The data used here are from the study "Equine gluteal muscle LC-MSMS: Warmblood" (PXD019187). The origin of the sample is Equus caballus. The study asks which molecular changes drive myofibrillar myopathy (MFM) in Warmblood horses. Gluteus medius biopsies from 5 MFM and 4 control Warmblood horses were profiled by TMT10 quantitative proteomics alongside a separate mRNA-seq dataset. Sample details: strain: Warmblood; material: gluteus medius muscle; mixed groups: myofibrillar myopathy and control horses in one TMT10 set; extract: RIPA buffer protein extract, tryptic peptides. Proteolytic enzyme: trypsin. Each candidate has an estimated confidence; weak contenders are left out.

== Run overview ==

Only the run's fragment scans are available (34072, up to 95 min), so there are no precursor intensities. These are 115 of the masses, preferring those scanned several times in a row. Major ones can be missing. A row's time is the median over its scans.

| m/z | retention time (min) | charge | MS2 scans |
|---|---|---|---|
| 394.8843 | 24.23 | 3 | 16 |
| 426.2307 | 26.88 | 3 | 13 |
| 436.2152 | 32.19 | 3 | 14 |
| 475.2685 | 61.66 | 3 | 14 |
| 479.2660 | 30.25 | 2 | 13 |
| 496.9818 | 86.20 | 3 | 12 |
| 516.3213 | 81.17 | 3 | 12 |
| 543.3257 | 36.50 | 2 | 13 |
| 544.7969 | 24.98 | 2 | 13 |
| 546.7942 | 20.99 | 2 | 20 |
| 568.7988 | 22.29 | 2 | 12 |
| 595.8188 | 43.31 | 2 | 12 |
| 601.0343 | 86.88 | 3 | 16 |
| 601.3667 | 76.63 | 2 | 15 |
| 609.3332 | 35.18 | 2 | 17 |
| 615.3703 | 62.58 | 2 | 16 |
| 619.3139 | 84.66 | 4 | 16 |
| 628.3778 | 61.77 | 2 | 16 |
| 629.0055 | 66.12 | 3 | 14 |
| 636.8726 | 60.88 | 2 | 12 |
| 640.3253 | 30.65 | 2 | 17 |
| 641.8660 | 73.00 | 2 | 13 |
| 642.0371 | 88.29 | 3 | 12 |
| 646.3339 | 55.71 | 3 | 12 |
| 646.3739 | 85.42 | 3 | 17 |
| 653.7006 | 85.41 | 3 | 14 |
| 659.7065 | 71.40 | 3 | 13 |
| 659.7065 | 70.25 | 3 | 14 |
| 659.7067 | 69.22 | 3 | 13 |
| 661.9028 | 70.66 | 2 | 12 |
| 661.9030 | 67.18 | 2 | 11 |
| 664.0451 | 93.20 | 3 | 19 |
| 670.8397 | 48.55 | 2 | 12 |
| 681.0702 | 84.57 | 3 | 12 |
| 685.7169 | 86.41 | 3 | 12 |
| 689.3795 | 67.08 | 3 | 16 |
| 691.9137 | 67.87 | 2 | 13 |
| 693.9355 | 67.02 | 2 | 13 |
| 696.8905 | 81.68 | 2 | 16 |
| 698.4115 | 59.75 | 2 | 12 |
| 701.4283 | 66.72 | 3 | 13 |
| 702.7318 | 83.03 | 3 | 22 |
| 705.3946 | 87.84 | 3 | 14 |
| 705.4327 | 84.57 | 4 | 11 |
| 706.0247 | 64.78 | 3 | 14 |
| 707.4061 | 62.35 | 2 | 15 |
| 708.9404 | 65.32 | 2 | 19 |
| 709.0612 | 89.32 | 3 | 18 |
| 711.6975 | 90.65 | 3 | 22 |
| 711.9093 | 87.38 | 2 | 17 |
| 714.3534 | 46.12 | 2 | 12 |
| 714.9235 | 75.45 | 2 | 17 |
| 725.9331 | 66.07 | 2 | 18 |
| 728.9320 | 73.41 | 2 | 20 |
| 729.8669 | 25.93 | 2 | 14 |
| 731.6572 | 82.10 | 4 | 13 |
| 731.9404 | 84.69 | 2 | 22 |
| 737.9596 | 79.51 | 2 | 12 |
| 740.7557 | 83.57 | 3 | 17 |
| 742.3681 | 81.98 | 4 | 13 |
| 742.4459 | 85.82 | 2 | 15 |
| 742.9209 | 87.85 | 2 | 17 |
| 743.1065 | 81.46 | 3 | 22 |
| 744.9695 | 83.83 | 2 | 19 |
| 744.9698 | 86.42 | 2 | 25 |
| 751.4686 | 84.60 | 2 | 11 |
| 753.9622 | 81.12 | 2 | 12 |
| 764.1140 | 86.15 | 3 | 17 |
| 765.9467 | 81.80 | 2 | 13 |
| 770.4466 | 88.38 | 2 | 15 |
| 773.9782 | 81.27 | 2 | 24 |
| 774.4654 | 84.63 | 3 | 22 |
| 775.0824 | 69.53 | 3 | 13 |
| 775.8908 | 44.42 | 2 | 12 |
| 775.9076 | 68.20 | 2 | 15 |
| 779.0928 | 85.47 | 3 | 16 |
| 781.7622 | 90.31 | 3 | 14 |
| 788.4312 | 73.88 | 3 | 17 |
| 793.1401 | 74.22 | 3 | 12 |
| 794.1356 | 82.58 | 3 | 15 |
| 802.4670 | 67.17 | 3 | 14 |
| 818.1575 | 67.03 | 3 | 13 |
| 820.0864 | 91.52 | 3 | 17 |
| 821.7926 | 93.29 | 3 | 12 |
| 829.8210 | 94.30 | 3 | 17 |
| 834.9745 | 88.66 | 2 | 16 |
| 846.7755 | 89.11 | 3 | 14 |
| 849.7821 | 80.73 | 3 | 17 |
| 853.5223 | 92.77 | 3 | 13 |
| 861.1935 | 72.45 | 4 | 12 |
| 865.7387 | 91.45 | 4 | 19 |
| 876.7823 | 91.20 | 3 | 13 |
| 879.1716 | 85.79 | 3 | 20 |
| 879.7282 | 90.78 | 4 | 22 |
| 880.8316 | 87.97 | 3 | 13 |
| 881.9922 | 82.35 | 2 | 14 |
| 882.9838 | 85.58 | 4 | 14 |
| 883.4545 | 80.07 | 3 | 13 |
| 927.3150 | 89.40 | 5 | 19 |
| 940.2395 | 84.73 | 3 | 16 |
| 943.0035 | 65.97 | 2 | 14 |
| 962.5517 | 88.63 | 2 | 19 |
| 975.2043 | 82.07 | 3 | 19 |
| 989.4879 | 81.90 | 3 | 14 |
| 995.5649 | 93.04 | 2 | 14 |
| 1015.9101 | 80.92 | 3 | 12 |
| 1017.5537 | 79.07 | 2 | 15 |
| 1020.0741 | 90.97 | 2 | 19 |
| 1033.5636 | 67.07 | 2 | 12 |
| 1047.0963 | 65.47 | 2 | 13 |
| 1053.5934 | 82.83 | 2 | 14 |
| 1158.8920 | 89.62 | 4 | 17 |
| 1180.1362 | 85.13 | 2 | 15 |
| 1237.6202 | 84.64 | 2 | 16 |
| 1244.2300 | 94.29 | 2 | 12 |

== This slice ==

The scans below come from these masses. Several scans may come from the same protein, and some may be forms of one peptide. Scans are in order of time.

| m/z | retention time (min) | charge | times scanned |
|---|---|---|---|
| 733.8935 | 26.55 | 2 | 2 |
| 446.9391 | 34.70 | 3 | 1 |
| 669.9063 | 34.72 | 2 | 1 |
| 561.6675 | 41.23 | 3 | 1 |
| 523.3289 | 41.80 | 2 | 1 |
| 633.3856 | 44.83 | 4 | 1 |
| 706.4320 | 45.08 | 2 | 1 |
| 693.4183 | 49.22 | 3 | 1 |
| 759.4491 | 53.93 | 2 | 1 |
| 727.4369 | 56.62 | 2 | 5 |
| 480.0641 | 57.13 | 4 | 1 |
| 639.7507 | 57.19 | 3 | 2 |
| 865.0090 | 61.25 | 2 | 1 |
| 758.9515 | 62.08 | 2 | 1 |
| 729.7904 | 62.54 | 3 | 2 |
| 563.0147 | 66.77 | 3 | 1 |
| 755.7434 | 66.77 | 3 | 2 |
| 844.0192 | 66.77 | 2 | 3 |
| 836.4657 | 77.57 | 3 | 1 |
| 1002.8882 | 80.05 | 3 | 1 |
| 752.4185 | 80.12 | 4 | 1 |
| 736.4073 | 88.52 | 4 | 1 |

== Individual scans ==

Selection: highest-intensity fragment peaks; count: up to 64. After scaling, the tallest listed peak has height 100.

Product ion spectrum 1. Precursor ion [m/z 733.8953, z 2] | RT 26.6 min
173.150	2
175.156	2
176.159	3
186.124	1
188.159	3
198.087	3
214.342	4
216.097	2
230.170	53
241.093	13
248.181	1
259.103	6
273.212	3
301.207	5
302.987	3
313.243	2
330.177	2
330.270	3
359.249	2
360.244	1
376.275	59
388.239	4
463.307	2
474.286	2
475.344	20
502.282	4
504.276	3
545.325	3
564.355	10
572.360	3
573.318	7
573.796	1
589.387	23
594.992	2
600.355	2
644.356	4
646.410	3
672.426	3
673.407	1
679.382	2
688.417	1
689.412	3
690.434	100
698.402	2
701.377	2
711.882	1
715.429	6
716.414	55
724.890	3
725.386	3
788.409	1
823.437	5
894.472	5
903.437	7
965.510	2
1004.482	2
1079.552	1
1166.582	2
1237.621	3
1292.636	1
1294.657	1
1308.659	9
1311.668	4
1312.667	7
ID: [TMT6plex]-ASNAAGSDTSK[TMT6plex]
ID confidence: 99%
From: Titin (TTN, A0A9L0SSX3)
Labelled peaks: 198.087 is AGS-H2O internal; 216.097 is AGS internal; 230.170 is tag ion; 273.212 is a(1); 301.207 is b(1); 359.249 is y(1)-NH3; 360.244 is a(2); 376.275 is y(1); 388.239 is b(2); 463.307 is y(2); 474.286 is a(3); 502.282 is b(3); 545.325 is a(4); 564.355 is y(3); 573.318 is b(4); 644.356 is b(5); 679.382 is y(4); 701.377 is b(6); 724.890 is precursor-H2O 2+; 725.386 is precursor-NH3 2+; 788.409 is b(7); 823.437 is y(6); 894.472 is y(7); 903.437 is b(8); 965.510 is y(8); 1004.482 is b(9); 1079.552 is y(9); 1166.582 is y(10)

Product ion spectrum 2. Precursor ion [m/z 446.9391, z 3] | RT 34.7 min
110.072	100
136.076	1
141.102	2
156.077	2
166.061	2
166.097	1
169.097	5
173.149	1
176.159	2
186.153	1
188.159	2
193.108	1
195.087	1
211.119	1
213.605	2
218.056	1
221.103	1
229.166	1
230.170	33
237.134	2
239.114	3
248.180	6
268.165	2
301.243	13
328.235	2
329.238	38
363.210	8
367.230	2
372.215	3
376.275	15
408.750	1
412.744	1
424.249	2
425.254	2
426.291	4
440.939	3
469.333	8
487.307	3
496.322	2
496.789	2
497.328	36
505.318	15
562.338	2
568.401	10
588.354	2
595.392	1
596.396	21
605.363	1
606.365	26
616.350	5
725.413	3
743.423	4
ID: [TMT6plex]-VPAVHTEK[TMT6plex]
ID confidence: 99%
From: Titin (TTN, A0A9L0SSX3)
Labelled peaks: 110.072 is Imm-H; 141.102 is PA-CO internal; 169.097 is PA internal; 211.119 is HT-CO internal; 221.103 is HT-H2O internal; 230.170 is tag ion; 237.134 is VH internal; 239.114 is HT internal; 268.165 is PAV internal; 301.243 is a(1); 329.238 is b(1); 363.210 is y(4)-H2O 2+; 367.230 is b(5) 2+; 372.215 is y(4) 2+; 376.275 is y(1); 408.750 is b(6)-H2O 2+; 412.744 is y(5)-H2O 2+; 426.291 is b(2); 440.939 is precursor-H2O 3+; 469.333 is a(3); 487.307 is y(2)-H2O; 496.789 is y(7)-H2O 2+; 497.328 is b(3); 505.318 is y(2); 568.401 is a(4); 588.354 is y(3)-H2O; 596.396 is b(4); 606.365 is y(3); 725.413 is y(4)-H2O; 743.423 is y(4)

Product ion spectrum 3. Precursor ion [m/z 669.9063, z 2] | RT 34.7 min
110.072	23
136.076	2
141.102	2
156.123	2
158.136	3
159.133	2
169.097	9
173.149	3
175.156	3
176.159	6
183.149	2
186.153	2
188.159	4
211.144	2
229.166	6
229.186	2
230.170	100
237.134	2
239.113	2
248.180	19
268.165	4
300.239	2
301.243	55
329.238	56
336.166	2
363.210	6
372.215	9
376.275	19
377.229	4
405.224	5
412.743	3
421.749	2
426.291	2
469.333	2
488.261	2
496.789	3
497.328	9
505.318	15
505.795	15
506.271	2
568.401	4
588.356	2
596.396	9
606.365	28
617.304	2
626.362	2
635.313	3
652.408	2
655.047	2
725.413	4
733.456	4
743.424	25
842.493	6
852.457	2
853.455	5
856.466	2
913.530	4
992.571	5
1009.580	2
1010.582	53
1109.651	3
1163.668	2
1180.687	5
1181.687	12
Same neutral mass as scan 2, at another charge and at about the same time. The peaks in common include scan 2's b(2), b(3), b(4), y(1), y(2), y(3), y(4) and y(4) 2+.
ID: [TMT6plex]-VPAVHTEK[TMT6plex]
ID confidence: 99%
From: Titin (TTN, A0A9L0SSX3)
Labelled peaks: 110.072 is Imm-H; 141.102 is PA-CO internal; 169.097 is PA internal; 230.170 is tag ion; 237.134 is VH internal; 239.113 is HT internal; 268.165 is PAV internal; 301.243 is a(1); 329.238 is b(1); 363.210 is y(4)-H2O 2+; 372.215 is y(4) 2+; 376.275 is y(1); 405.224 is PAVH internal; 412.743 is y(5)-H2O 2+; 421.749 is y(5) 2+; 426.291 is b(2); 469.333 is a(3); 496.789 is y(7)-H2O 2+; 497.328 is b(3); 505.318 is y(2); 505.795 is y(7) 2+; 506.271 is PAVHT internal; 568.401 is a(4); 588.356 is y(3)-H2O; 596.396 is b(4); 606.365 is y(3); 635.313 is PAVHTE internal; 725.413 is y(4)-H2O; 733.456 is b(5); 743.424 is y(4); 842.493 is y(5); 913.530 is y(6); 992.571 is y(7)-H2O; 1010.582 is y(7)

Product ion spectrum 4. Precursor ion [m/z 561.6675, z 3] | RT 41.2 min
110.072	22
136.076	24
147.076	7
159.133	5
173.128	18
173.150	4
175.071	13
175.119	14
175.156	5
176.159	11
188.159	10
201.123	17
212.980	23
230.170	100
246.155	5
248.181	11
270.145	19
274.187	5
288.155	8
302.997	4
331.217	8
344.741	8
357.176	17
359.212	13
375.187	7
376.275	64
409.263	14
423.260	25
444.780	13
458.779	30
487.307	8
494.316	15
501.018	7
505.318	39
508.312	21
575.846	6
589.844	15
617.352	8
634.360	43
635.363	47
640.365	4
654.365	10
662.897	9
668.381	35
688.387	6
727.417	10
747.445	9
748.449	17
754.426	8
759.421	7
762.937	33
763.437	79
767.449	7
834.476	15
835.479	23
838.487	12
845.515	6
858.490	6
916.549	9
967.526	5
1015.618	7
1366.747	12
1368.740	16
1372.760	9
ID: [TMT6plex]-EK[TMT6plex]EAVYEK[TMT6plex]
ID confidence: 99%
From: Titin (TTN, A0A9L0SSX3)
Labelled peaks: 136.076 is Imm-Y; 230.170 is tag ion; 331.217 is a(1); 359.212 is b(1); 376.275 is y(1); 423.260 is b(3) 2+; 458.779 is b(4) 2+; 487.307 is y(2)-H2O; 505.318 is y(2); 508.312 is b(5) 2+; 589.844 is b(6) 2+; 654.365 is b(7) 2+; 662.897 is y(7) 2+; 668.381 is y(3); 767.449 is y(4); 838.487 is y(5); 845.515 is b(3); 916.549 is b(4); 967.526 is y(6); 1015.618 is b(5)

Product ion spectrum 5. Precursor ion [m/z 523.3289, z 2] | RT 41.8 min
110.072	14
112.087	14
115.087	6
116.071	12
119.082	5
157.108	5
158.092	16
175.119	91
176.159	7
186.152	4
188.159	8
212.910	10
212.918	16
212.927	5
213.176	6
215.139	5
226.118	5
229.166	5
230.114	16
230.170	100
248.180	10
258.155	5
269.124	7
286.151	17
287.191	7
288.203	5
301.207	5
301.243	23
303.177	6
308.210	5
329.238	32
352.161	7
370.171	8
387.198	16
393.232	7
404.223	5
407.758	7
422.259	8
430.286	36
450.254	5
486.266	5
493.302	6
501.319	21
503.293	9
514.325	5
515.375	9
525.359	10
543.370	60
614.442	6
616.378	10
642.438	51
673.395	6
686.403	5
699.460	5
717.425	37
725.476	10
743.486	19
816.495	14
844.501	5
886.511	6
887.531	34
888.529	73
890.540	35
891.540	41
ID: [TMT6plex]-VTIVTQR
ID confidence: 99%
From: Titin (TTN, A0A9L0SSX3)
Labelled peaks: 112.087 is Imm-R-NH3; 157.108 is y(1)-H2O; 158.092 is y(1)-NH3; 175.119 is y(1); 215.139 is TI internal; 230.114 is TQ internal; 230.170 is tag ion; 286.151 is y(2)-NH3; 301.243 is a(1); 303.177 is y(2); 329.238 is b(1); 387.198 is y(3)-NH3; 404.223 is y(3); 430.286 is b(2); 486.266 is y(4)-NH3; 503.293 is y(4); 514.325 is precursor-H2O 2+; 515.375 is a(3); 525.359 is b(3)-H2O; 543.370 is b(3); 614.442 is a(4); 616.378 is y(5); 642.438 is b(4); 717.425 is y(6); 725.476 is b(5)-H2O; 743.486 is b(5)

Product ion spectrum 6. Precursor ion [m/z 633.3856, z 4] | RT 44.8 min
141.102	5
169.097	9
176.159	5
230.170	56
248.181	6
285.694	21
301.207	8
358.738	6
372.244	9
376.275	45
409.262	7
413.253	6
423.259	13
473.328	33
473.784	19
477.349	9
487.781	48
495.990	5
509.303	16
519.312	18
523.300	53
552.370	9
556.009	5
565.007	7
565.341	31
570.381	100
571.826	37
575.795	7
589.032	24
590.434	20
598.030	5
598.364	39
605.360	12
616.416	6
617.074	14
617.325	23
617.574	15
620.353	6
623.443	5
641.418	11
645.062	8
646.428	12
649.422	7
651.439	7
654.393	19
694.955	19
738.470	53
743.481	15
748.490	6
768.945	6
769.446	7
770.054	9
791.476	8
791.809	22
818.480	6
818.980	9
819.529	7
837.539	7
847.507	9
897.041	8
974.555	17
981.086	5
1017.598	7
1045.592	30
ID: [TMT6plex]-K[TMT6plex]EEEAPPPK[TMT6plex]VPAPPK[TMT6plex]
ID confidence: 99%
From: Titin (TTN, A0A9L0SSX3)
Labelled peaks: 141.102 is AP-CO internal; 169.097 is AP internal; 230.170 is tag ion; 285.694 is y(3) 2+; 358.738 is b(2) 2+; 376.275 is y(1); 423.259 is b(3) 2+; 473.328 is y(2); 487.781 is b(4) 2+; 495.990 is y(10) 3+; 523.300 is b(5) 2+; 552.370 is y(3)-H2O; 565.341 is b(9) 3+; 570.381 is y(3); 571.826 is b(6) 2+; 598.364 is b(10) 3+; 620.353 is b(7) 2+; 641.418 is y(4); 646.428 is y(8) 2+; 649.422 is PPPK[TMT6plex] internal; 651.439 is PPK[TMT6plex]V internal; 654.393 is b(12) 3+; 694.955 is y(9) 2+; 738.470 is y(5); 743.481 is y(10) 2+; 748.490 is PPPK[TMT6plex]V internal; 819.529 is PPK[TMT6plex]VPA internal; 837.539 is y(6); 847.507 is b(9) 2+; 897.041 is b(10) 2+; 974.555 is b(4); 981.086 is b(12) 2+; 1017.598 is a(5); 1045.592 is b(5)

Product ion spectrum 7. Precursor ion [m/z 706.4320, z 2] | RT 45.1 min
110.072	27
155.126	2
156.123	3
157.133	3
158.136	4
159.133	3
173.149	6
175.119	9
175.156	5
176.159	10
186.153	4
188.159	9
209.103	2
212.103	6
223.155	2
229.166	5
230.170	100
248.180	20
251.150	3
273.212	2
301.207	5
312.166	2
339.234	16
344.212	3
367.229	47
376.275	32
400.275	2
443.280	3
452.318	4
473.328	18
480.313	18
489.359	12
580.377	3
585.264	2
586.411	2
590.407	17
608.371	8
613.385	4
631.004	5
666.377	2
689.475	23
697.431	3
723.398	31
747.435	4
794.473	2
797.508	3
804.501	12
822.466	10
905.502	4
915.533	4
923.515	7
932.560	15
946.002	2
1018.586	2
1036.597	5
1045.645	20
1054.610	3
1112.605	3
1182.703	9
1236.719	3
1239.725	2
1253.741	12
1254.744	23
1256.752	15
ID: [TMT6plex]-HLQDVTLK[TMT6plex]
ID confidence: 99%
From: Titin (TTN, A0A9L0SSX3)
Labelled peaks: 110.072 is Imm-H; 230.170 is tag ion; 339.234 is a(1); 367.229 is b(1); 376.275 is y(1); 452.318 is a(2); 480.313 is b(2); 489.359 is y(2); 580.377 is a(3); 590.407 is y(3); 608.371 is b(3); 689.475 is y(4); 697.431 is precursor-H2O 2+; 723.398 is b(4); 794.473 is a(5); 804.501 is y(5); 822.466 is b(5); 905.502 is b(6)-H2O; 915.533 is y(6)-NH3; 923.515 is b(6); 932.560 is y(6); 1018.586 is b(7)-H2O; 1036.597 is b(7); 1045.645 is y(7)

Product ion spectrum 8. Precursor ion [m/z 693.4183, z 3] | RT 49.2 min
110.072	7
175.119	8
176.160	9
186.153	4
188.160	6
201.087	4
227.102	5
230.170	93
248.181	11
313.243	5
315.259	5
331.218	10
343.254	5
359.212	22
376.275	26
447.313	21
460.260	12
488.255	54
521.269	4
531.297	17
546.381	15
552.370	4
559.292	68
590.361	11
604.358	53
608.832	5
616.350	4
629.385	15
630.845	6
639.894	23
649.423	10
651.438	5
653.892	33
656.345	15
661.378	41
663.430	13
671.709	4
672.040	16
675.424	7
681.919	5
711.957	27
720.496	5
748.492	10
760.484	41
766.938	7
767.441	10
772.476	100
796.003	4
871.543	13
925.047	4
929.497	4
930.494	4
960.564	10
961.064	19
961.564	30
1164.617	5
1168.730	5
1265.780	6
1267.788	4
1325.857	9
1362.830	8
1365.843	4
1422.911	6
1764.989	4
ID: [TMT6plex]-EEAPPPK[TMT6plex]VPEVAK[TMT6plex]
ID confidence: 99%
From: Titin (TTN, A0A9L0SSX3)
Labelled peaks: 201.087 is EA internal; 227.102 is PE internal; 230.170 is tag ion; 331.218 is a(1); 359.212 is b(1); 376.275 is y(1); 447.313 is y(2); 460.260 is a(2); 488.255 is b(2); 531.297 is a(3); 546.381 is y(3); 552.370 is PPK[TMT6plex] internal; 559.292 is b(3); 604.358 is b(7) 2+; 649.423 is PPPK[TMT6plex] internal; 651.438 is PPK[TMT6plex]V internal; 653.892 is b(8) 2+; 656.345 is b(4); 663.430 is y(8) 2+; 675.424 is y(4); 711.957 is y(9) 2+; 748.492 is PPPK[TMT6plex]V internal; 760.484 is y(10) 2+; 766.938 is b(10) 2+; 767.441 is b(10) 2+ iso1; 772.476 is y(5); 796.003 is y(11) 2+; 871.543 is y(6); 1325.857 is y(8); 1422.911 is y(9)

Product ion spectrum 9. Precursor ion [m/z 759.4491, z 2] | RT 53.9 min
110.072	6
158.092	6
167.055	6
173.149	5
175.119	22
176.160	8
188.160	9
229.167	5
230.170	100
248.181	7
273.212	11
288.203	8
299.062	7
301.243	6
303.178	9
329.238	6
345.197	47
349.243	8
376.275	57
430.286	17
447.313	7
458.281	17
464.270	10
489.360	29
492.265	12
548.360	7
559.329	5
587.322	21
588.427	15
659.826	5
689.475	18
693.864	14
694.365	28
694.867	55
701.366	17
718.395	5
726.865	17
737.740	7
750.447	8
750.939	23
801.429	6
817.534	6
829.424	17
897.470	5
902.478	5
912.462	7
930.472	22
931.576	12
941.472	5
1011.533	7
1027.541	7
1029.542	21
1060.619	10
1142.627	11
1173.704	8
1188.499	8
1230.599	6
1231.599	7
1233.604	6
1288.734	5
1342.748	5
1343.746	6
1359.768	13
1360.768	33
ID: [TMT6plex]-DIENQTVLK[TMT6plex]
ID confidence: 99%
From: Titin (TTN, A0A9L0SSX3)
Labelled peaks: 230.170 is tag ion; 345.197 is b(1); 376.275 is y(1); 430.286 is a(2); 458.281 is b(2); 489.360 is y(2); 559.329 is a(3); 587.322 is b(3); 588.427 is y(3); 689.475 is y(4); 701.366 is b(4); 750.447 is precursor-H2O 2+; 750.939 is precursor-NH3 2+; 801.429 is a(5); 817.534 is y(5); 829.424 is b(5); 902.478 is a(6); 912.462 is b(6)-H2O; 930.472 is b(6); 931.576 is y(6); 1011.533 is b(7)-H2O; 1029.542 is b(7); 1060.619 is y(7); 1142.627 is b(8); 1173.704 is y(8)

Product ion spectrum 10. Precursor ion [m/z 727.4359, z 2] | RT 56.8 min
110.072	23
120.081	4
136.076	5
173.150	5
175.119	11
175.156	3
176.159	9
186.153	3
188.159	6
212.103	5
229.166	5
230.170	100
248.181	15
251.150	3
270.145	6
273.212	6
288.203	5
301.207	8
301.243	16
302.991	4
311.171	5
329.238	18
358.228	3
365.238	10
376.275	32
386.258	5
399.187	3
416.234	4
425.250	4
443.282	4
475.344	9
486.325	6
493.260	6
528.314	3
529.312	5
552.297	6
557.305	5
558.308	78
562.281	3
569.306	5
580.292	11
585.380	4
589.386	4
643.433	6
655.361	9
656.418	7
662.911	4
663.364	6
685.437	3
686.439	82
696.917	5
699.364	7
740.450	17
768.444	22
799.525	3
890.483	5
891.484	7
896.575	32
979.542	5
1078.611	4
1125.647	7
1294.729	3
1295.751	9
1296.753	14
ID: [TMT6plex]-VGGDPIPNVK[TMT6plex]
ID confidence: 99%
From: Titin (TTN, A0A9L0SSX3)
Labelled peaks: 212.103 is PN internal; 230.170 is tag ion; 301.243 is a(1); 311.171 is PNV internal; 329.238 is b(1); 376.275 is y(1); 386.258 is b(2); 443.282 is b(3); 475.344 is y(2); 558.308 is b(4); 589.386 is y(3); 655.361 is b(5); 686.439 is y(4); 740.450 is a(6); 768.444 is b(6); 799.525 is y(5); 896.575 is y(6); 979.542 is b(8); 1078.611 is b(9); 1125.647 is y(9)

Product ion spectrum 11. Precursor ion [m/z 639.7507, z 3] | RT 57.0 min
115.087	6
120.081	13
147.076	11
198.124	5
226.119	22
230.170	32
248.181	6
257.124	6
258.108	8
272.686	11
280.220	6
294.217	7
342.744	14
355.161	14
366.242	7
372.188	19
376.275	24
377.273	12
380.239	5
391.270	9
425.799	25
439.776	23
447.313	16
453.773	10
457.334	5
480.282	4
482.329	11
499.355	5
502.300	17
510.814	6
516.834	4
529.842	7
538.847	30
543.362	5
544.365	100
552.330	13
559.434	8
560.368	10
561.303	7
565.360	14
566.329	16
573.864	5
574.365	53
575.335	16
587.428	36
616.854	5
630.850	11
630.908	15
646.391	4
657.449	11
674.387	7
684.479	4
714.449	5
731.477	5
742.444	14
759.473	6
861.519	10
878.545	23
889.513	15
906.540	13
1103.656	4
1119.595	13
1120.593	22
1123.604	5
ID: [TMT6plex]-K[TMT6plex]PPPPTALIPAK[TMT6plex]
ID confidence: 99%
From: Titin (TTN, A0A9L0SSX3)
Labelled peaks: 230.170 is tag ion; 272.686 is y(3) 2+; 294.217 is b(1) 2+; 342.744 is b(2) 2+; 376.275 is y(1); 391.270 is b(3) 2+; 447.313 is y(2); 480.282 is PPTAL internal; 529.842 is b(6)-H2O 2+; 538.847 is b(6) 2+; 544.365 is y(3); 559.434 is a(1); 561.303 is PPPPTA internal; 565.360 is b(7)-H2O 2+; 574.365 is b(7) 2+; 587.428 is b(1); 630.908 is b(8) 2+; 657.449 is y(4); 684.479 is b(2)

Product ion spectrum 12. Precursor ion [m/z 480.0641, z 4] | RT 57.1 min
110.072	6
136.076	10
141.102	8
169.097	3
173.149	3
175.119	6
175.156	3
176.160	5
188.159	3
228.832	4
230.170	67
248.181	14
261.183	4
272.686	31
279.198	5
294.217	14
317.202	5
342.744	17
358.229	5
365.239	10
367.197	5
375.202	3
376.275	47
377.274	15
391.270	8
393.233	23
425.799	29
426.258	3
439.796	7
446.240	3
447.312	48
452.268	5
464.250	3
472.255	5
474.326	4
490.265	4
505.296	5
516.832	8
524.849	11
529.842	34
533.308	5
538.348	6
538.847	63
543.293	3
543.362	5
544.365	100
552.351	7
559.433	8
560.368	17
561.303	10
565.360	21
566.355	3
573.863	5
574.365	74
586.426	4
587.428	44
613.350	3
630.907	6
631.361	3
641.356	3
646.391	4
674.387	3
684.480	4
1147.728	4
The same neutral mass as scan 11, at another charge and at about the same time. The peaks in common include scan 11's b(3) 2+, b(6) 2+, b(7) 2+, b(8) 2+, y(1), y(2), y(3) and y(3) 2+.
ID: [TMT6plex]-K[TMT6plex]PPPPTALIPAK[TMT6plex]
ID confidence: 99%
From: Titin (TTN, A0A9L0SSX3)
Labelled peaks: 141.102 is PA-CO internal; 169.097 is PA internal; 230.170 is tag ion; 272.686 is y(3) 2+; 294.217 is b(1) 2+; 342.744 is b(2) 2+; 367.197 is PPTA internal; 376.275 is y(1); 391.270 is b(3) 2+; 439.796 is b(4) 2+; 447.312 is y(2); 464.250 is PPPTA internal; 490.265 is PPPPT internal; 529.842 is b(6)-H2O 2+; 538.847 is b(6) 2+; 544.365 is y(3); 559.433 is a(1); 561.303 is PPPPTA internal; 565.360 is b(7)-H2O 2+; 574.365 is b(7) 2+; 587.428 is b(1); 630.907 is b(8) 2+; 684.480 is b(2); 1147.728 is b(7)

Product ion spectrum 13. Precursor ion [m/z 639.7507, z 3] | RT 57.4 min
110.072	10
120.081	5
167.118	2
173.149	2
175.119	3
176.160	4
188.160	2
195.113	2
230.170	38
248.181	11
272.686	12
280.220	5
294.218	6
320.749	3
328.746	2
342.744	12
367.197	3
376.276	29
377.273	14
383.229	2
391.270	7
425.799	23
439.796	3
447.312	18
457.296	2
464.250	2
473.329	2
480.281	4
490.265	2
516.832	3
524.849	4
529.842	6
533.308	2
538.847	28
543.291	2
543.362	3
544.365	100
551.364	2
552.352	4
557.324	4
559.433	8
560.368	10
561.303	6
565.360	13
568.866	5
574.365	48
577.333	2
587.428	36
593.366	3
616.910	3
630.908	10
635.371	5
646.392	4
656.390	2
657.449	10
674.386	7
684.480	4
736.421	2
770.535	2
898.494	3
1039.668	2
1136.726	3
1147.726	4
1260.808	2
Same precursor as scan 11 and at about the same time. Recurring here: scan 11's b(6) 2+, b(7) 2+, b(8) 2+, y(1), y(2), y(3), y(3) 2+ and y(4).
ID: [TMT6plex]-K[TMT6plex]PPPPTALIPAK[TMT6plex]
ID confidence: 99%
From: Titin (TTN, A0A9L0SSX3)
Labelled peaks: 167.118 is PP-CO internal; 195.113 is PP internal; 230.170 is tag ion; 272.686 is y(3) 2+; 294.218 is b(1) 2+; 342.744 is b(2) 2+; 367.197 is PPTA internal; 376.276 is y(1); 383.229 is PTAL internal; 391.270 is b(3) 2+; 439.796 is b(4) 2+; 447.312 is y(2); 464.250 is PPPTA internal; 480.281 is PPTAL internal; 490.265 is PPPPT internal; 529.842 is b(6)-H2O 2+; 538.847 is b(6) 2+; 544.365 is y(3); 559.433 is a(1); 561.303 is PPPPTA internal; 565.360 is b(7)-H2O 2+; 568.866 is y(9) 2+; 574.365 is b(7) 2+; 577.333 is PPPTAL internal; 587.428 is b(1); 593.366 is PPTALI internal; 630.908 is b(8) 2+; 657.449 is y(4); 684.480 is b(2); 770.535 is y(5); 1039.668 is y(8); 1136.726 is y(9); 1147.726 is b(7); 1260.808 is b(8)

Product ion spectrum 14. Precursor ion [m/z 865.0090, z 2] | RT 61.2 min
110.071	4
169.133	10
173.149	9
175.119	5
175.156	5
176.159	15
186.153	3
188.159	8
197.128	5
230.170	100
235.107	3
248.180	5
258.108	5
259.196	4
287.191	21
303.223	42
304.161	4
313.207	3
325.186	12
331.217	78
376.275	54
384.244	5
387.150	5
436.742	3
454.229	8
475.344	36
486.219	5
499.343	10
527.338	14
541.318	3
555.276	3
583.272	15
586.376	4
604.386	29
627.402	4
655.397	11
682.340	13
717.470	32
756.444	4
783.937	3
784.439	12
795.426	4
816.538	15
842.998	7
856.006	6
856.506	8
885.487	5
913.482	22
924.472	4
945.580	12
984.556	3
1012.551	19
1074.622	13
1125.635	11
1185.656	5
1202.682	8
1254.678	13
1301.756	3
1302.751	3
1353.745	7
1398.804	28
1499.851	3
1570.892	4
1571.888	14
ID: [TMT6plex]-TPVQEEVIEVK[TMT6plex]
ID confidence: 99%
From: Titin (TTN, A0A9L0SSX3)
Labelled peaks: 169.133 is PV-CO internal; 197.128 is PV internal; 230.170 is tag ion; 258.108 is QE internal; 303.223 is a(1); 325.186 is PVQ internal; 331.217 is b(1); 376.275 is y(1); 387.150 is QEE internal; 454.229 is PVQE internal; 475.344 is y(2); 486.219 is VQEE internal; 499.343 is a(3); 527.338 is b(3); 583.272 is PVQEE internal; 586.376 is y(3)-H2O; 604.386 is y(3); 627.402 is a(4); 655.397 is b(4); 682.340 is PVQEEV internal; 717.470 is y(4); 756.444 is a(5); 784.439 is b(5); 816.538 is y(5); 856.006 is precursor-H2O 2+; 856.506 is precursor-H2O 2+ iso1; 885.487 is a(6); 913.482 is b(6); 945.580 is y(6); 984.556 is a(7); 1012.551 is b(7); 1074.622 is y(7); 1125.635 is b(8); 1185.656 is y(8)-NH3; 1202.682 is y(8); 1254.678 is b(9); 1301.756 is y(9); 1302.751 is y(9) iso1; 1353.745 is b(10); 1398.804 is y(10)

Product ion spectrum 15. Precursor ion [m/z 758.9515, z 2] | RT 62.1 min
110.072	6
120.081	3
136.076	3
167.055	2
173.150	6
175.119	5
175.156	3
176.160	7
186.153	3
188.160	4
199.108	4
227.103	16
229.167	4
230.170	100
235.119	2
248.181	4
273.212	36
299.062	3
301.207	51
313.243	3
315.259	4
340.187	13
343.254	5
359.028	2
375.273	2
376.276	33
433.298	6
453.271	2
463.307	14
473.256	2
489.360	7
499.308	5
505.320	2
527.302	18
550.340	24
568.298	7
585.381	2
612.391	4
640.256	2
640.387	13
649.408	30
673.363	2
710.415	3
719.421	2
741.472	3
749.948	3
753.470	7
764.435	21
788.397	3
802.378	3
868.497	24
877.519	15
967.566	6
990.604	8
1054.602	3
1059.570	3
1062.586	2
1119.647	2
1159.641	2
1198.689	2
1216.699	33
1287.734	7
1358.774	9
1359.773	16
ID: [TMT6plex]-APEIIDVSSK[TMT6plex]
ID confidence: 99%
From: Titin (TTN, A0A9L0SSX3)
Labelled peaks: 199.108 is PE-CO internal; 227.103 is PE internal; 230.170 is tag ion; 273.212 is a(1); 301.207 is b(1); 340.187 is PEI internal; 376.276 is y(1); 453.271 is PEII internal; 463.307 is y(2); 499.308 is a(3); 527.302 is b(3); 550.340 is y(3); 568.298 is PEIID internal; 612.391 is a(4); 640.387 is b(4); 649.408 is y(4); 749.948 is precursor-H2O 2+; 753.470 is b(5); 764.435 is y(5); 868.497 is b(6); 877.519 is y(6); 967.566 is b(7); 990.604 is y(7); 1054.602 is b(8); 1119.647 is y(8); 1198.689 is y(9)-H2O; 1216.699 is y(9)

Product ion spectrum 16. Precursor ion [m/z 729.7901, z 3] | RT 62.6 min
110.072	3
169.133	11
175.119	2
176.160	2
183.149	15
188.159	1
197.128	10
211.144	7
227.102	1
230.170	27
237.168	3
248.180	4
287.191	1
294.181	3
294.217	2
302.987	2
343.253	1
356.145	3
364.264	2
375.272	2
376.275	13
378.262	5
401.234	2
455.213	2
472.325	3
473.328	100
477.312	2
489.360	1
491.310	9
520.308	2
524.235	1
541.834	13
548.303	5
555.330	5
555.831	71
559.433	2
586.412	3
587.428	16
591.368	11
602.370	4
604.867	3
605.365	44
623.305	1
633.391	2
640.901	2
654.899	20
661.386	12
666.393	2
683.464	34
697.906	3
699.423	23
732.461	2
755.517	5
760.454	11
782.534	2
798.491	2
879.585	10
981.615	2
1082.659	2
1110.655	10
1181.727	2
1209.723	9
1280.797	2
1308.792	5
ID: [TMT6plex]-K[TMT6plex]PAPEEVVPVPIPK[TMT6plex]
ID confidence: 99%
From: Titin (TTN, A0A9L0SSX3)
Labelled peaks: 169.133 is VP-CO internal; 183.149 is PI-CO internal; 197.128 is VP internal; 211.144 is PI internal; 227.102 is PE internal; 230.170 is tag ion; 237.168 is y(2) 2+; 294.181 is PVP internal; 294.217 is b(1) 2+; 356.145 is PEE internal; 376.275 is y(1); 378.262 is b(3) 2+; 455.213 is PEEV internal; 473.328 is y(2); 491.310 is b(5) 2+; 524.235 is PAPEE internal; 555.831 is b(6) 2+; 559.433 is a(1); 586.412 is y(3); 587.428 is b(1); 605.365 is b(7) 2+; 623.305 is PAPEEV internal; 654.899 is b(8) 2+; 683.464 is y(4); 755.517 is b(3); 782.534 is y(5); 879.585 is y(6); 981.615 is b(5); 1082.659 is a(6); 1110.655 is b(6); 1181.727 is a(7); 1209.723 is b(7); 1280.797 is a(8); 1308.792 is b(8)

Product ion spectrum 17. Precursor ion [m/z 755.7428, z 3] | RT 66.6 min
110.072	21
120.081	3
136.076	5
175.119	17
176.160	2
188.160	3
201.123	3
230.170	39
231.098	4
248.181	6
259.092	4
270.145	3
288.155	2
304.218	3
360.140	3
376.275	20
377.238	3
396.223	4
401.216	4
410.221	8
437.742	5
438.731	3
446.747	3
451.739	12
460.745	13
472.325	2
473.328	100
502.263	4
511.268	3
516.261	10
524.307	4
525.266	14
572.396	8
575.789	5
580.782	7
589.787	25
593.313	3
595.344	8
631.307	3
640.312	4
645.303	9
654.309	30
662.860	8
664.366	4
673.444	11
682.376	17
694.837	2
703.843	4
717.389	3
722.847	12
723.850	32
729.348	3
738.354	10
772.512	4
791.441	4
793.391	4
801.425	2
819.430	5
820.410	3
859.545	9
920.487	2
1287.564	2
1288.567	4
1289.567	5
ID: [TMT6plex]-FFASHTEEEVSVTVPK[TMT6plex]
ID confidence: 99%
From: Titin (TTN, A0A9L0SSX3)
Labelled peaks: 110.072 is Imm-H; 120.081 is Imm-F; 201.123 is VT internal; 230.170 is tag ion; 231.098 is TE internal; 259.092 is EE internal; 270.145 is SVT-H2O internal; 288.155 is SVT internal; 360.140 is TEE internal; 376.275 is y(1); 377.238 is b(1); 401.216 is b(5)-H2O 2+; 410.221 is b(5) 2+; 451.739 is b(6)-H2O 2+; 460.745 is b(6) 2+; 473.328 is y(2); 516.261 is b(7)-H2O 2+; 524.307 is b(2); 525.266 is b(7) 2+; 572.396 is y(3); 580.782 is b(8)-H2O 2+; 589.787 is b(8) 2+; 595.344 is b(3); 645.303 is b(9)-H2O 2+; 654.309 is b(9) 2+; 664.366 is b(4)-H2O; 673.444 is y(4); 682.376 is b(4); 694.837 is b(10)-H2O 2+; 703.843 is b(10) 2+; 738.354 is b(11)-H2O 2+; 772.512 is y(5); 791.441 is a(5); 801.425 is b(5)-H2O; 819.430 is b(5); 859.545 is y(6); 920.487 is b(6)

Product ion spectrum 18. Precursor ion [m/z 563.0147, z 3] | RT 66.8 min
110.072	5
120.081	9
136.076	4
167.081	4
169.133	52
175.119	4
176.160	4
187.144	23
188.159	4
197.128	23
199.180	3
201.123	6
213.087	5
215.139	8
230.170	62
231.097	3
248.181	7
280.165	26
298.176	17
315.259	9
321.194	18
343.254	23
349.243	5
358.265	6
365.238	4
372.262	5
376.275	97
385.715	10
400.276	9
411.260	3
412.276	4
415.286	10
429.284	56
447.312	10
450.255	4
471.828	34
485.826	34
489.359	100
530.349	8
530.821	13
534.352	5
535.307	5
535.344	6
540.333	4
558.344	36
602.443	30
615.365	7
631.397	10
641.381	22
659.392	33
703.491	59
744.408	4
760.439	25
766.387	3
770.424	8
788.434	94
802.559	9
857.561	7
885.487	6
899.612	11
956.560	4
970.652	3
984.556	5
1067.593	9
ID: [TMT6plex]-LSQTEPVTLIK[TMT6plex]
ID confidence: 99%
From: Titin (TTN, A0A9L0SSX3)
Labelled peaks: 169.133 is PV-CO internal; 187.144 is TL-CO internal; 197.128 is PV internal; 201.123 is VT internal; 213.087 is TE-H2O internal; 215.139 is TL internal; 230.170 is tag ion; 231.097 is TE internal; 280.165 is PVT-H2O internal; 298.176 is PVT internal; 315.259 is a(1); 343.254 is b(1); 358.265 is y(1)-H2O; 376.275 is y(1); 411.260 is PVTL internal; 412.276 is b(2)-H2O; 489.359 is y(2); 530.349 is a(3); 540.333 is b(3)-H2O; 558.344 is b(3); 602.443 is y(3); 631.397 is a(4); 641.381 is b(4)-H2O; 659.392 is b(4); 703.491 is y(4); 760.439 is a(5); 770.424 is b(5)-H2O; 788.434 is b(5); 802.559 is y(5); 885.487 is b(6); 899.612 is y(6); 956.560 is a(7); 984.556 is b(7); 1067.593 is b(8)-H2O

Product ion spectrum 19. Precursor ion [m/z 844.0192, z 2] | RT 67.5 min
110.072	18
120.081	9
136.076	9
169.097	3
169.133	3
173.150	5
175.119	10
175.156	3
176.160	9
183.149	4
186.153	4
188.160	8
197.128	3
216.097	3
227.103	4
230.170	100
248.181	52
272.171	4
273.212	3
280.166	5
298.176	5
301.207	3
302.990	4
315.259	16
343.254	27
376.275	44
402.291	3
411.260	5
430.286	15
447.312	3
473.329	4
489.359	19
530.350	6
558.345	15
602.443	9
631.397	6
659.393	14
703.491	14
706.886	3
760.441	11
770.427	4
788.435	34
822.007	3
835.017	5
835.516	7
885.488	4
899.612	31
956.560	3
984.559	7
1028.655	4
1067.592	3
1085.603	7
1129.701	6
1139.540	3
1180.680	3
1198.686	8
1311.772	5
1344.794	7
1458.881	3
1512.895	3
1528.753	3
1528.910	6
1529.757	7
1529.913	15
Same neutral mass as scan 18, at another charge. Shared peaks include scan 18's b(5), b(6), b(7), y(1), y(2), y(3), y(4) and y(6).
ID: [TMT6plex]-LSQTEPVTLIK[TMT6plex]
ID confidence: 99%
From: Titin (TTN, A0A9L0SSX3)
Labelled peaks: 169.133 is PV-CO internal; 197.128 is PV internal; 216.097 is SQ internal; 227.103 is EP internal; 230.170 is tag ion; 280.166 is PVT-H2O internal; 298.176 is PVT internal; 315.259 is a(1); 343.254 is b(1); 376.275 is y(1); 402.291 is a(2); 411.260 is PVTL internal; 430.286 is b(2); 489.359 is y(2); 530.350 is a(3); 558.345 is b(3); 602.443 is y(3); 631.397 is a(4); 659.393 is b(4); 703.491 is y(4); 760.441 is a(5); 770.427 is b(5)-H2O; 788.435 is b(5); 835.017 is precursor-H2O 2+; 835.516 is precursor-NH3 2+; 885.488 is b(6); 899.612 is y(6); 956.560 is a(7); 984.559 is b(7); 1028.655 is y(7); 1067.592 is b(8)-H2O; 1085.603 is b(8); 1129.701 is y(8); 1180.680 is b(9)-H2O; 1198.686 is b(9); 1311.772 is b(10); 1344.794 is y(10)

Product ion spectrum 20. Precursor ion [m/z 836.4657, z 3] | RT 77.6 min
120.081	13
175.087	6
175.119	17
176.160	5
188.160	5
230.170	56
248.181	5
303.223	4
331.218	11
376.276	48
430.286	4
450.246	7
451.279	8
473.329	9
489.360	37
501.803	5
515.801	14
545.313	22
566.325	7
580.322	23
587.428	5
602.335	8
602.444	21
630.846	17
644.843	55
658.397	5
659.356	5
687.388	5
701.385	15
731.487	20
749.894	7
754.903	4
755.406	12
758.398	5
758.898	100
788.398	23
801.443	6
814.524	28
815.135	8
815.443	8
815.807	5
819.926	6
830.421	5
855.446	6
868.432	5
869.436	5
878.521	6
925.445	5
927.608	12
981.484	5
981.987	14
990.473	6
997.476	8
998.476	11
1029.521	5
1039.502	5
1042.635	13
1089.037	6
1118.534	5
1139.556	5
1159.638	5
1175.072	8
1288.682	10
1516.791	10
ID: [TMT6plex]-K[TMT6plex]GAGEEEEIDIM[Oxidation]ELLK[TMT6plex]
ID confidence: 99%
From: Titin (TTN, A0A9L0SSX3)
Labelled peaks: 230.170 is tag ion; 376.276 is y(1); 451.279 is b(5) 2+; 489.360 is y(2); 515.801 is b(6) 2+; 580.322 is b(7) 2+; 587.428 is b(1); 602.444 is y(3); 644.843 is b(8) 2+; 701.385 is b(9) 2+; 731.487 is y(4); 749.894 is b(10)-H2O 2+; 758.898 is b(10) 2+; 814.524 is y(5)-CH4SO; 815.135 is precursor-CH4SO 3+; 815.443 is b(11) 2+; 878.521 is y(5); 927.608 is y(6)-CH4SO; 1042.635 is y(7)-CH4SO; 1159.638 is b(7); 1288.682 is b(8); 1516.791 is b(10)

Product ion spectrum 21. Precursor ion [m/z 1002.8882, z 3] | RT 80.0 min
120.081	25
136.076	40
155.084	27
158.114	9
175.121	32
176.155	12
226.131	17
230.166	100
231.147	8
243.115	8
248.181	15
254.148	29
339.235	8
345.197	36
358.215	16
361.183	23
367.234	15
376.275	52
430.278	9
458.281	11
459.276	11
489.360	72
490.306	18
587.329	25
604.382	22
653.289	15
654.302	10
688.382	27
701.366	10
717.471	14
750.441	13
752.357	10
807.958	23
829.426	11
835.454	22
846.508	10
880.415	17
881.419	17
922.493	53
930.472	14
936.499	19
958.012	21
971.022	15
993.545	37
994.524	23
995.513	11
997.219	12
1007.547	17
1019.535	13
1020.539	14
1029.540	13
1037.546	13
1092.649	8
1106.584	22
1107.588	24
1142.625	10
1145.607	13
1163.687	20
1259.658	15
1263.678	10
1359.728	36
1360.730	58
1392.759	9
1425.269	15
Compared with scan 9, the neutral mass is about 1488.76 Da heavier. The peaks in common include that scan's b(3), b(4), b(5), b(6), b(7), b(8), y(1) and y(2).
ID: [TMT6plex]-DIENQTVLK[TMT6plex]DNDAVFEIDIK[TMT6plex]
ID confidence: 99%
From: Titin (TTN, A0A9L0SSX3)
Labelled peaks: 120.081 is Imm-F; 345.197 is b(1); 376.275 is y(1); 458.281 is b(2); 489.360 is y(2); 587.329 is b(3); 604.382 is y(3); 701.366 is b(4); 717.471 is y(4); 750.441 is b(9) 2+; 807.958 is b(10) 2+; 829.426 is b(5); 846.508 is y(5); 922.493 is b(12) 2+; 930.472 is b(6); 958.012 is b(13) 2+; 997.219 is precursor-NH3 3+; 1007.547 is b(14) 2+; 1029.540 is b(7); 1092.649 is y(7); 1142.625 is b(8); 1145.607 is b(16) 2+; 1163.687 is y(8); 1259.658 is b(18) 2+; 1392.759 is y(10)

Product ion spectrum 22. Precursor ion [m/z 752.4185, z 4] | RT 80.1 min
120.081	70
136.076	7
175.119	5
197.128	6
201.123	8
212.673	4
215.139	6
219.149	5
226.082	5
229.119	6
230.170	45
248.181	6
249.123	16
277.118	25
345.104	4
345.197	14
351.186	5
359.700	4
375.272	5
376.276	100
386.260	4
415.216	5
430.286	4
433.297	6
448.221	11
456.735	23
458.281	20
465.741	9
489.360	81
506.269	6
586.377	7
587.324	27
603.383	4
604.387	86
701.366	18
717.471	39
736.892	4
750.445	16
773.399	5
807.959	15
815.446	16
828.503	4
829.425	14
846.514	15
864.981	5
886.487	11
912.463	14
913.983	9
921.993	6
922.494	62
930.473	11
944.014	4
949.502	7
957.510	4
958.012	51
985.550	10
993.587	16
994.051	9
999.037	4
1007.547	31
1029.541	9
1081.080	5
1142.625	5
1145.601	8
The same neutral mass as scan 21, in a different charge state and at about the same time. The peaks in common include that scan's b(13) 2+, b(14) 2+, b(16) 2+, y(1), y(2), y(3), y(4) and y(5).
ID: [TMT6plex]-DIENQTVLK[TMT6plex]DNDAVFEIDIK[TMT6plex]
ID confidence: 99%
From: Titin (TTN, A0A9L0SSX3)
Labelled peaks: 120.081 is Imm-F; 201.123 is TV internal; 229.119 is ID internal; 230.170 is tag ion; 249.123 is FE-CO internal; 277.118 is FE internal; 345.104 is DND internal; 345.197 is b(1); 376.276 is y(1); 430.286 is a(2); 458.281 is b(2); 489.360 is y(2); 586.377 is y(3)-H2O; 587.324 is b(3); 604.387 is y(3); 701.366 is b(4); 717.471 is y(4); 750.445 is b(9) 2+; 807.959 is b(10) 2+; 828.503 is y(5)-H2O; 829.425 is b(5); 846.514 is y(5); 864.981 is b(11) 2+; 912.463 is b(6)-H2O; 913.983 is b(12)-NH3 2+; 922.494 is b(12) 2+; 930.473 is b(6); 949.502 is b(13)-NH3 2+; 958.012 is b(13) 2+; 993.587 is y(6); 999.037 is b(14)-NH3 2+; 1007.547 is b(14) 2+; 1029.541 is b(7); 1081.080 is b(15) 2+; 1142.625 is b(8); 1145.601 is b(16) 2+

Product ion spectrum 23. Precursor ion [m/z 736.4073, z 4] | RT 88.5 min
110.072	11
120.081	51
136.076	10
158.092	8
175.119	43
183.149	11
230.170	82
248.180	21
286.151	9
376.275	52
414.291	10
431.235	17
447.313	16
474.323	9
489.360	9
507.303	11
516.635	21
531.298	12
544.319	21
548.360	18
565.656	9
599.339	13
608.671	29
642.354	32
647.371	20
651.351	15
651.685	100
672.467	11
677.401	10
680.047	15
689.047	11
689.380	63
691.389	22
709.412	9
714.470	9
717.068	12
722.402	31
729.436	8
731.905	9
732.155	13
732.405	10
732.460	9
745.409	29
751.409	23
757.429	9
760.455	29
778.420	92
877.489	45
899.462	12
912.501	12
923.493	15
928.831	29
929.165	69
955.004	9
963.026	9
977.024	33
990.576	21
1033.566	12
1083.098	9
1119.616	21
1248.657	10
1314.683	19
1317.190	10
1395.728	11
ID: [TMT6plex]-SEK[TMT6plex]EEK[TMT6plex]EFEELVSFIQQR
ID confidence: 99%
From: Titin (TTN, A0A9L0SSX3)
Labelled peaks: 120.081 is Imm-F; 158.092 is y(1)-NH3; 175.119 is y(1); 230.170 is tag ion; 286.151 is y(2)-NH3; 431.235 is y(3); 516.635 is b(7) 3+; 531.298 is b(5) 2+; 544.319 is y(4); 565.656 is b(8) 3+; 608.671 is b(9) 3+; 651.685 is b(10) 3+; 689.380 is b(11) 3+; 691.389 is y(5); 722.402 is b(12) 3+; 731.905 is precursor-H2O 4+; 732.155 is precursor-NH3 4+; 732.405 is precursor-NH3 4+ iso1; 751.409 is b(13) 3+; 778.420 is y(6); 877.489 is y(7); 912.501 is b(9) 2+; 977.024 is b(10) 2+; 990.576 is y(8); 1033.566 is b(11) 2+; 1083.098 is b(12) 2+; 1119.616 is y(9); 1248.657 is y(10); 1395.728 is y(11)

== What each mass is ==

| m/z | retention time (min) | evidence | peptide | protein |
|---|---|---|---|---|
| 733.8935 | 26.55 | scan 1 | [TMT6plex]-ASNAAGSDTSK[TMT6plex] | TTN |
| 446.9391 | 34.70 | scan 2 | [TMT6plex]-VPAVHTEK[TMT6plex] | TTN |
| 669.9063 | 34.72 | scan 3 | [TMT6plex]-VPAVHTEK[TMT6plex] | TTN |
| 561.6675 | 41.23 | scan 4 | [TMT6plex]-EK[TMT6plex]EAVYEK[TMT6plex] | TTN |
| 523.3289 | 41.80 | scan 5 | [TMT6plex]-VTIVTQR | TTN |
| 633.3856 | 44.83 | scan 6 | [TMT6plex]-K[TMT6plex]EEEAPPPK[TMT6plex]VPAPPK[TMT6plex] | TTN |
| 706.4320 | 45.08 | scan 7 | [TMT6plex]-HLQDVTLK[TMT6plex] | TTN |
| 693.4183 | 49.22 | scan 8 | [TMT6plex]-EEAPPPK[TMT6plex]VPEVAK[TMT6plex] | TTN |
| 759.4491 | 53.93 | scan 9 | [TMT6plex]-DIENQTVLK[TMT6plex] | TTN |
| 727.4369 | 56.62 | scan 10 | [TMT6plex]-VGGDPIPNVK[TMT6plex] | TTN |
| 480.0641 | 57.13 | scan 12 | [TMT6plex]-K[TMT6plex]PPPPTALIPAK[TMT6plex] | TTN |
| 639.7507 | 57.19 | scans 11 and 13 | [TMT6plex]-K[TMT6plex]PPPPTALIPAK[TMT6plex] | TTN |
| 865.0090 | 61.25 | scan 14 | [TMT6plex]-TPVQEEVIEVK[TMT6plex] | TTN |
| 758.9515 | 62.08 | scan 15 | [TMT6plex]-APEIIDVSSK[TMT6plex] | TTN |
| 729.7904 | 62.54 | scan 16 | [TMT6plex]-K[TMT6plex]PAPEEVVPVPIPK[TMT6plex] | TTN |
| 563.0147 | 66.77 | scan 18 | [TMT6plex]-LSQTEPVTLIK[TMT6plex] | TTN |
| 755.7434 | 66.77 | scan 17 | [TMT6plex]-FFASHTEEEVSVTVPK[TMT6plex] | TTN |
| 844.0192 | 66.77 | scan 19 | [TMT6plex]-LSQTEPVTLIK[TMT6plex] | TTN |
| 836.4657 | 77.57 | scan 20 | [TMT6plex]-K[TMT6plex]GAGEEEEIDIM[Oxidation]ELLK[TMT6plex] | TTN |
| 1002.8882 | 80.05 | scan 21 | [TMT6plex]-DIENQTVLK[TMT6plex]DNDAVFEIDIK[TMT6plex] | TTN |
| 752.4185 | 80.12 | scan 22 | [TMT6plex]-DIENQTVLK[TMT6plex]DNDAVFEIDIK[TMT6plex] | TTN |
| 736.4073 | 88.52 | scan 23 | [TMT6plex]-SEK[TMT6plex]EEK[TMT6plex]EFEELVSFIQQR | TTN |

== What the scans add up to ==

- Scans 1, 2, 3, 4, 5, 6, 7, 8, 9, 10, 11, 12, 13, 14, 15, 16, 17, 18, 19, 20, 21, 22 and 23: 18 peptides of Titin (TTN, A0A9L0SSX3). These scans cover residues 8279-8289, 8336-8345, 8428-8443, 8491-8539, 8609-8616, 8855-8889, 8907-8914, 9077-9095, 9103-9118, 9149-9162, 9240-9246 and 9272-9286 of its 33401 residues.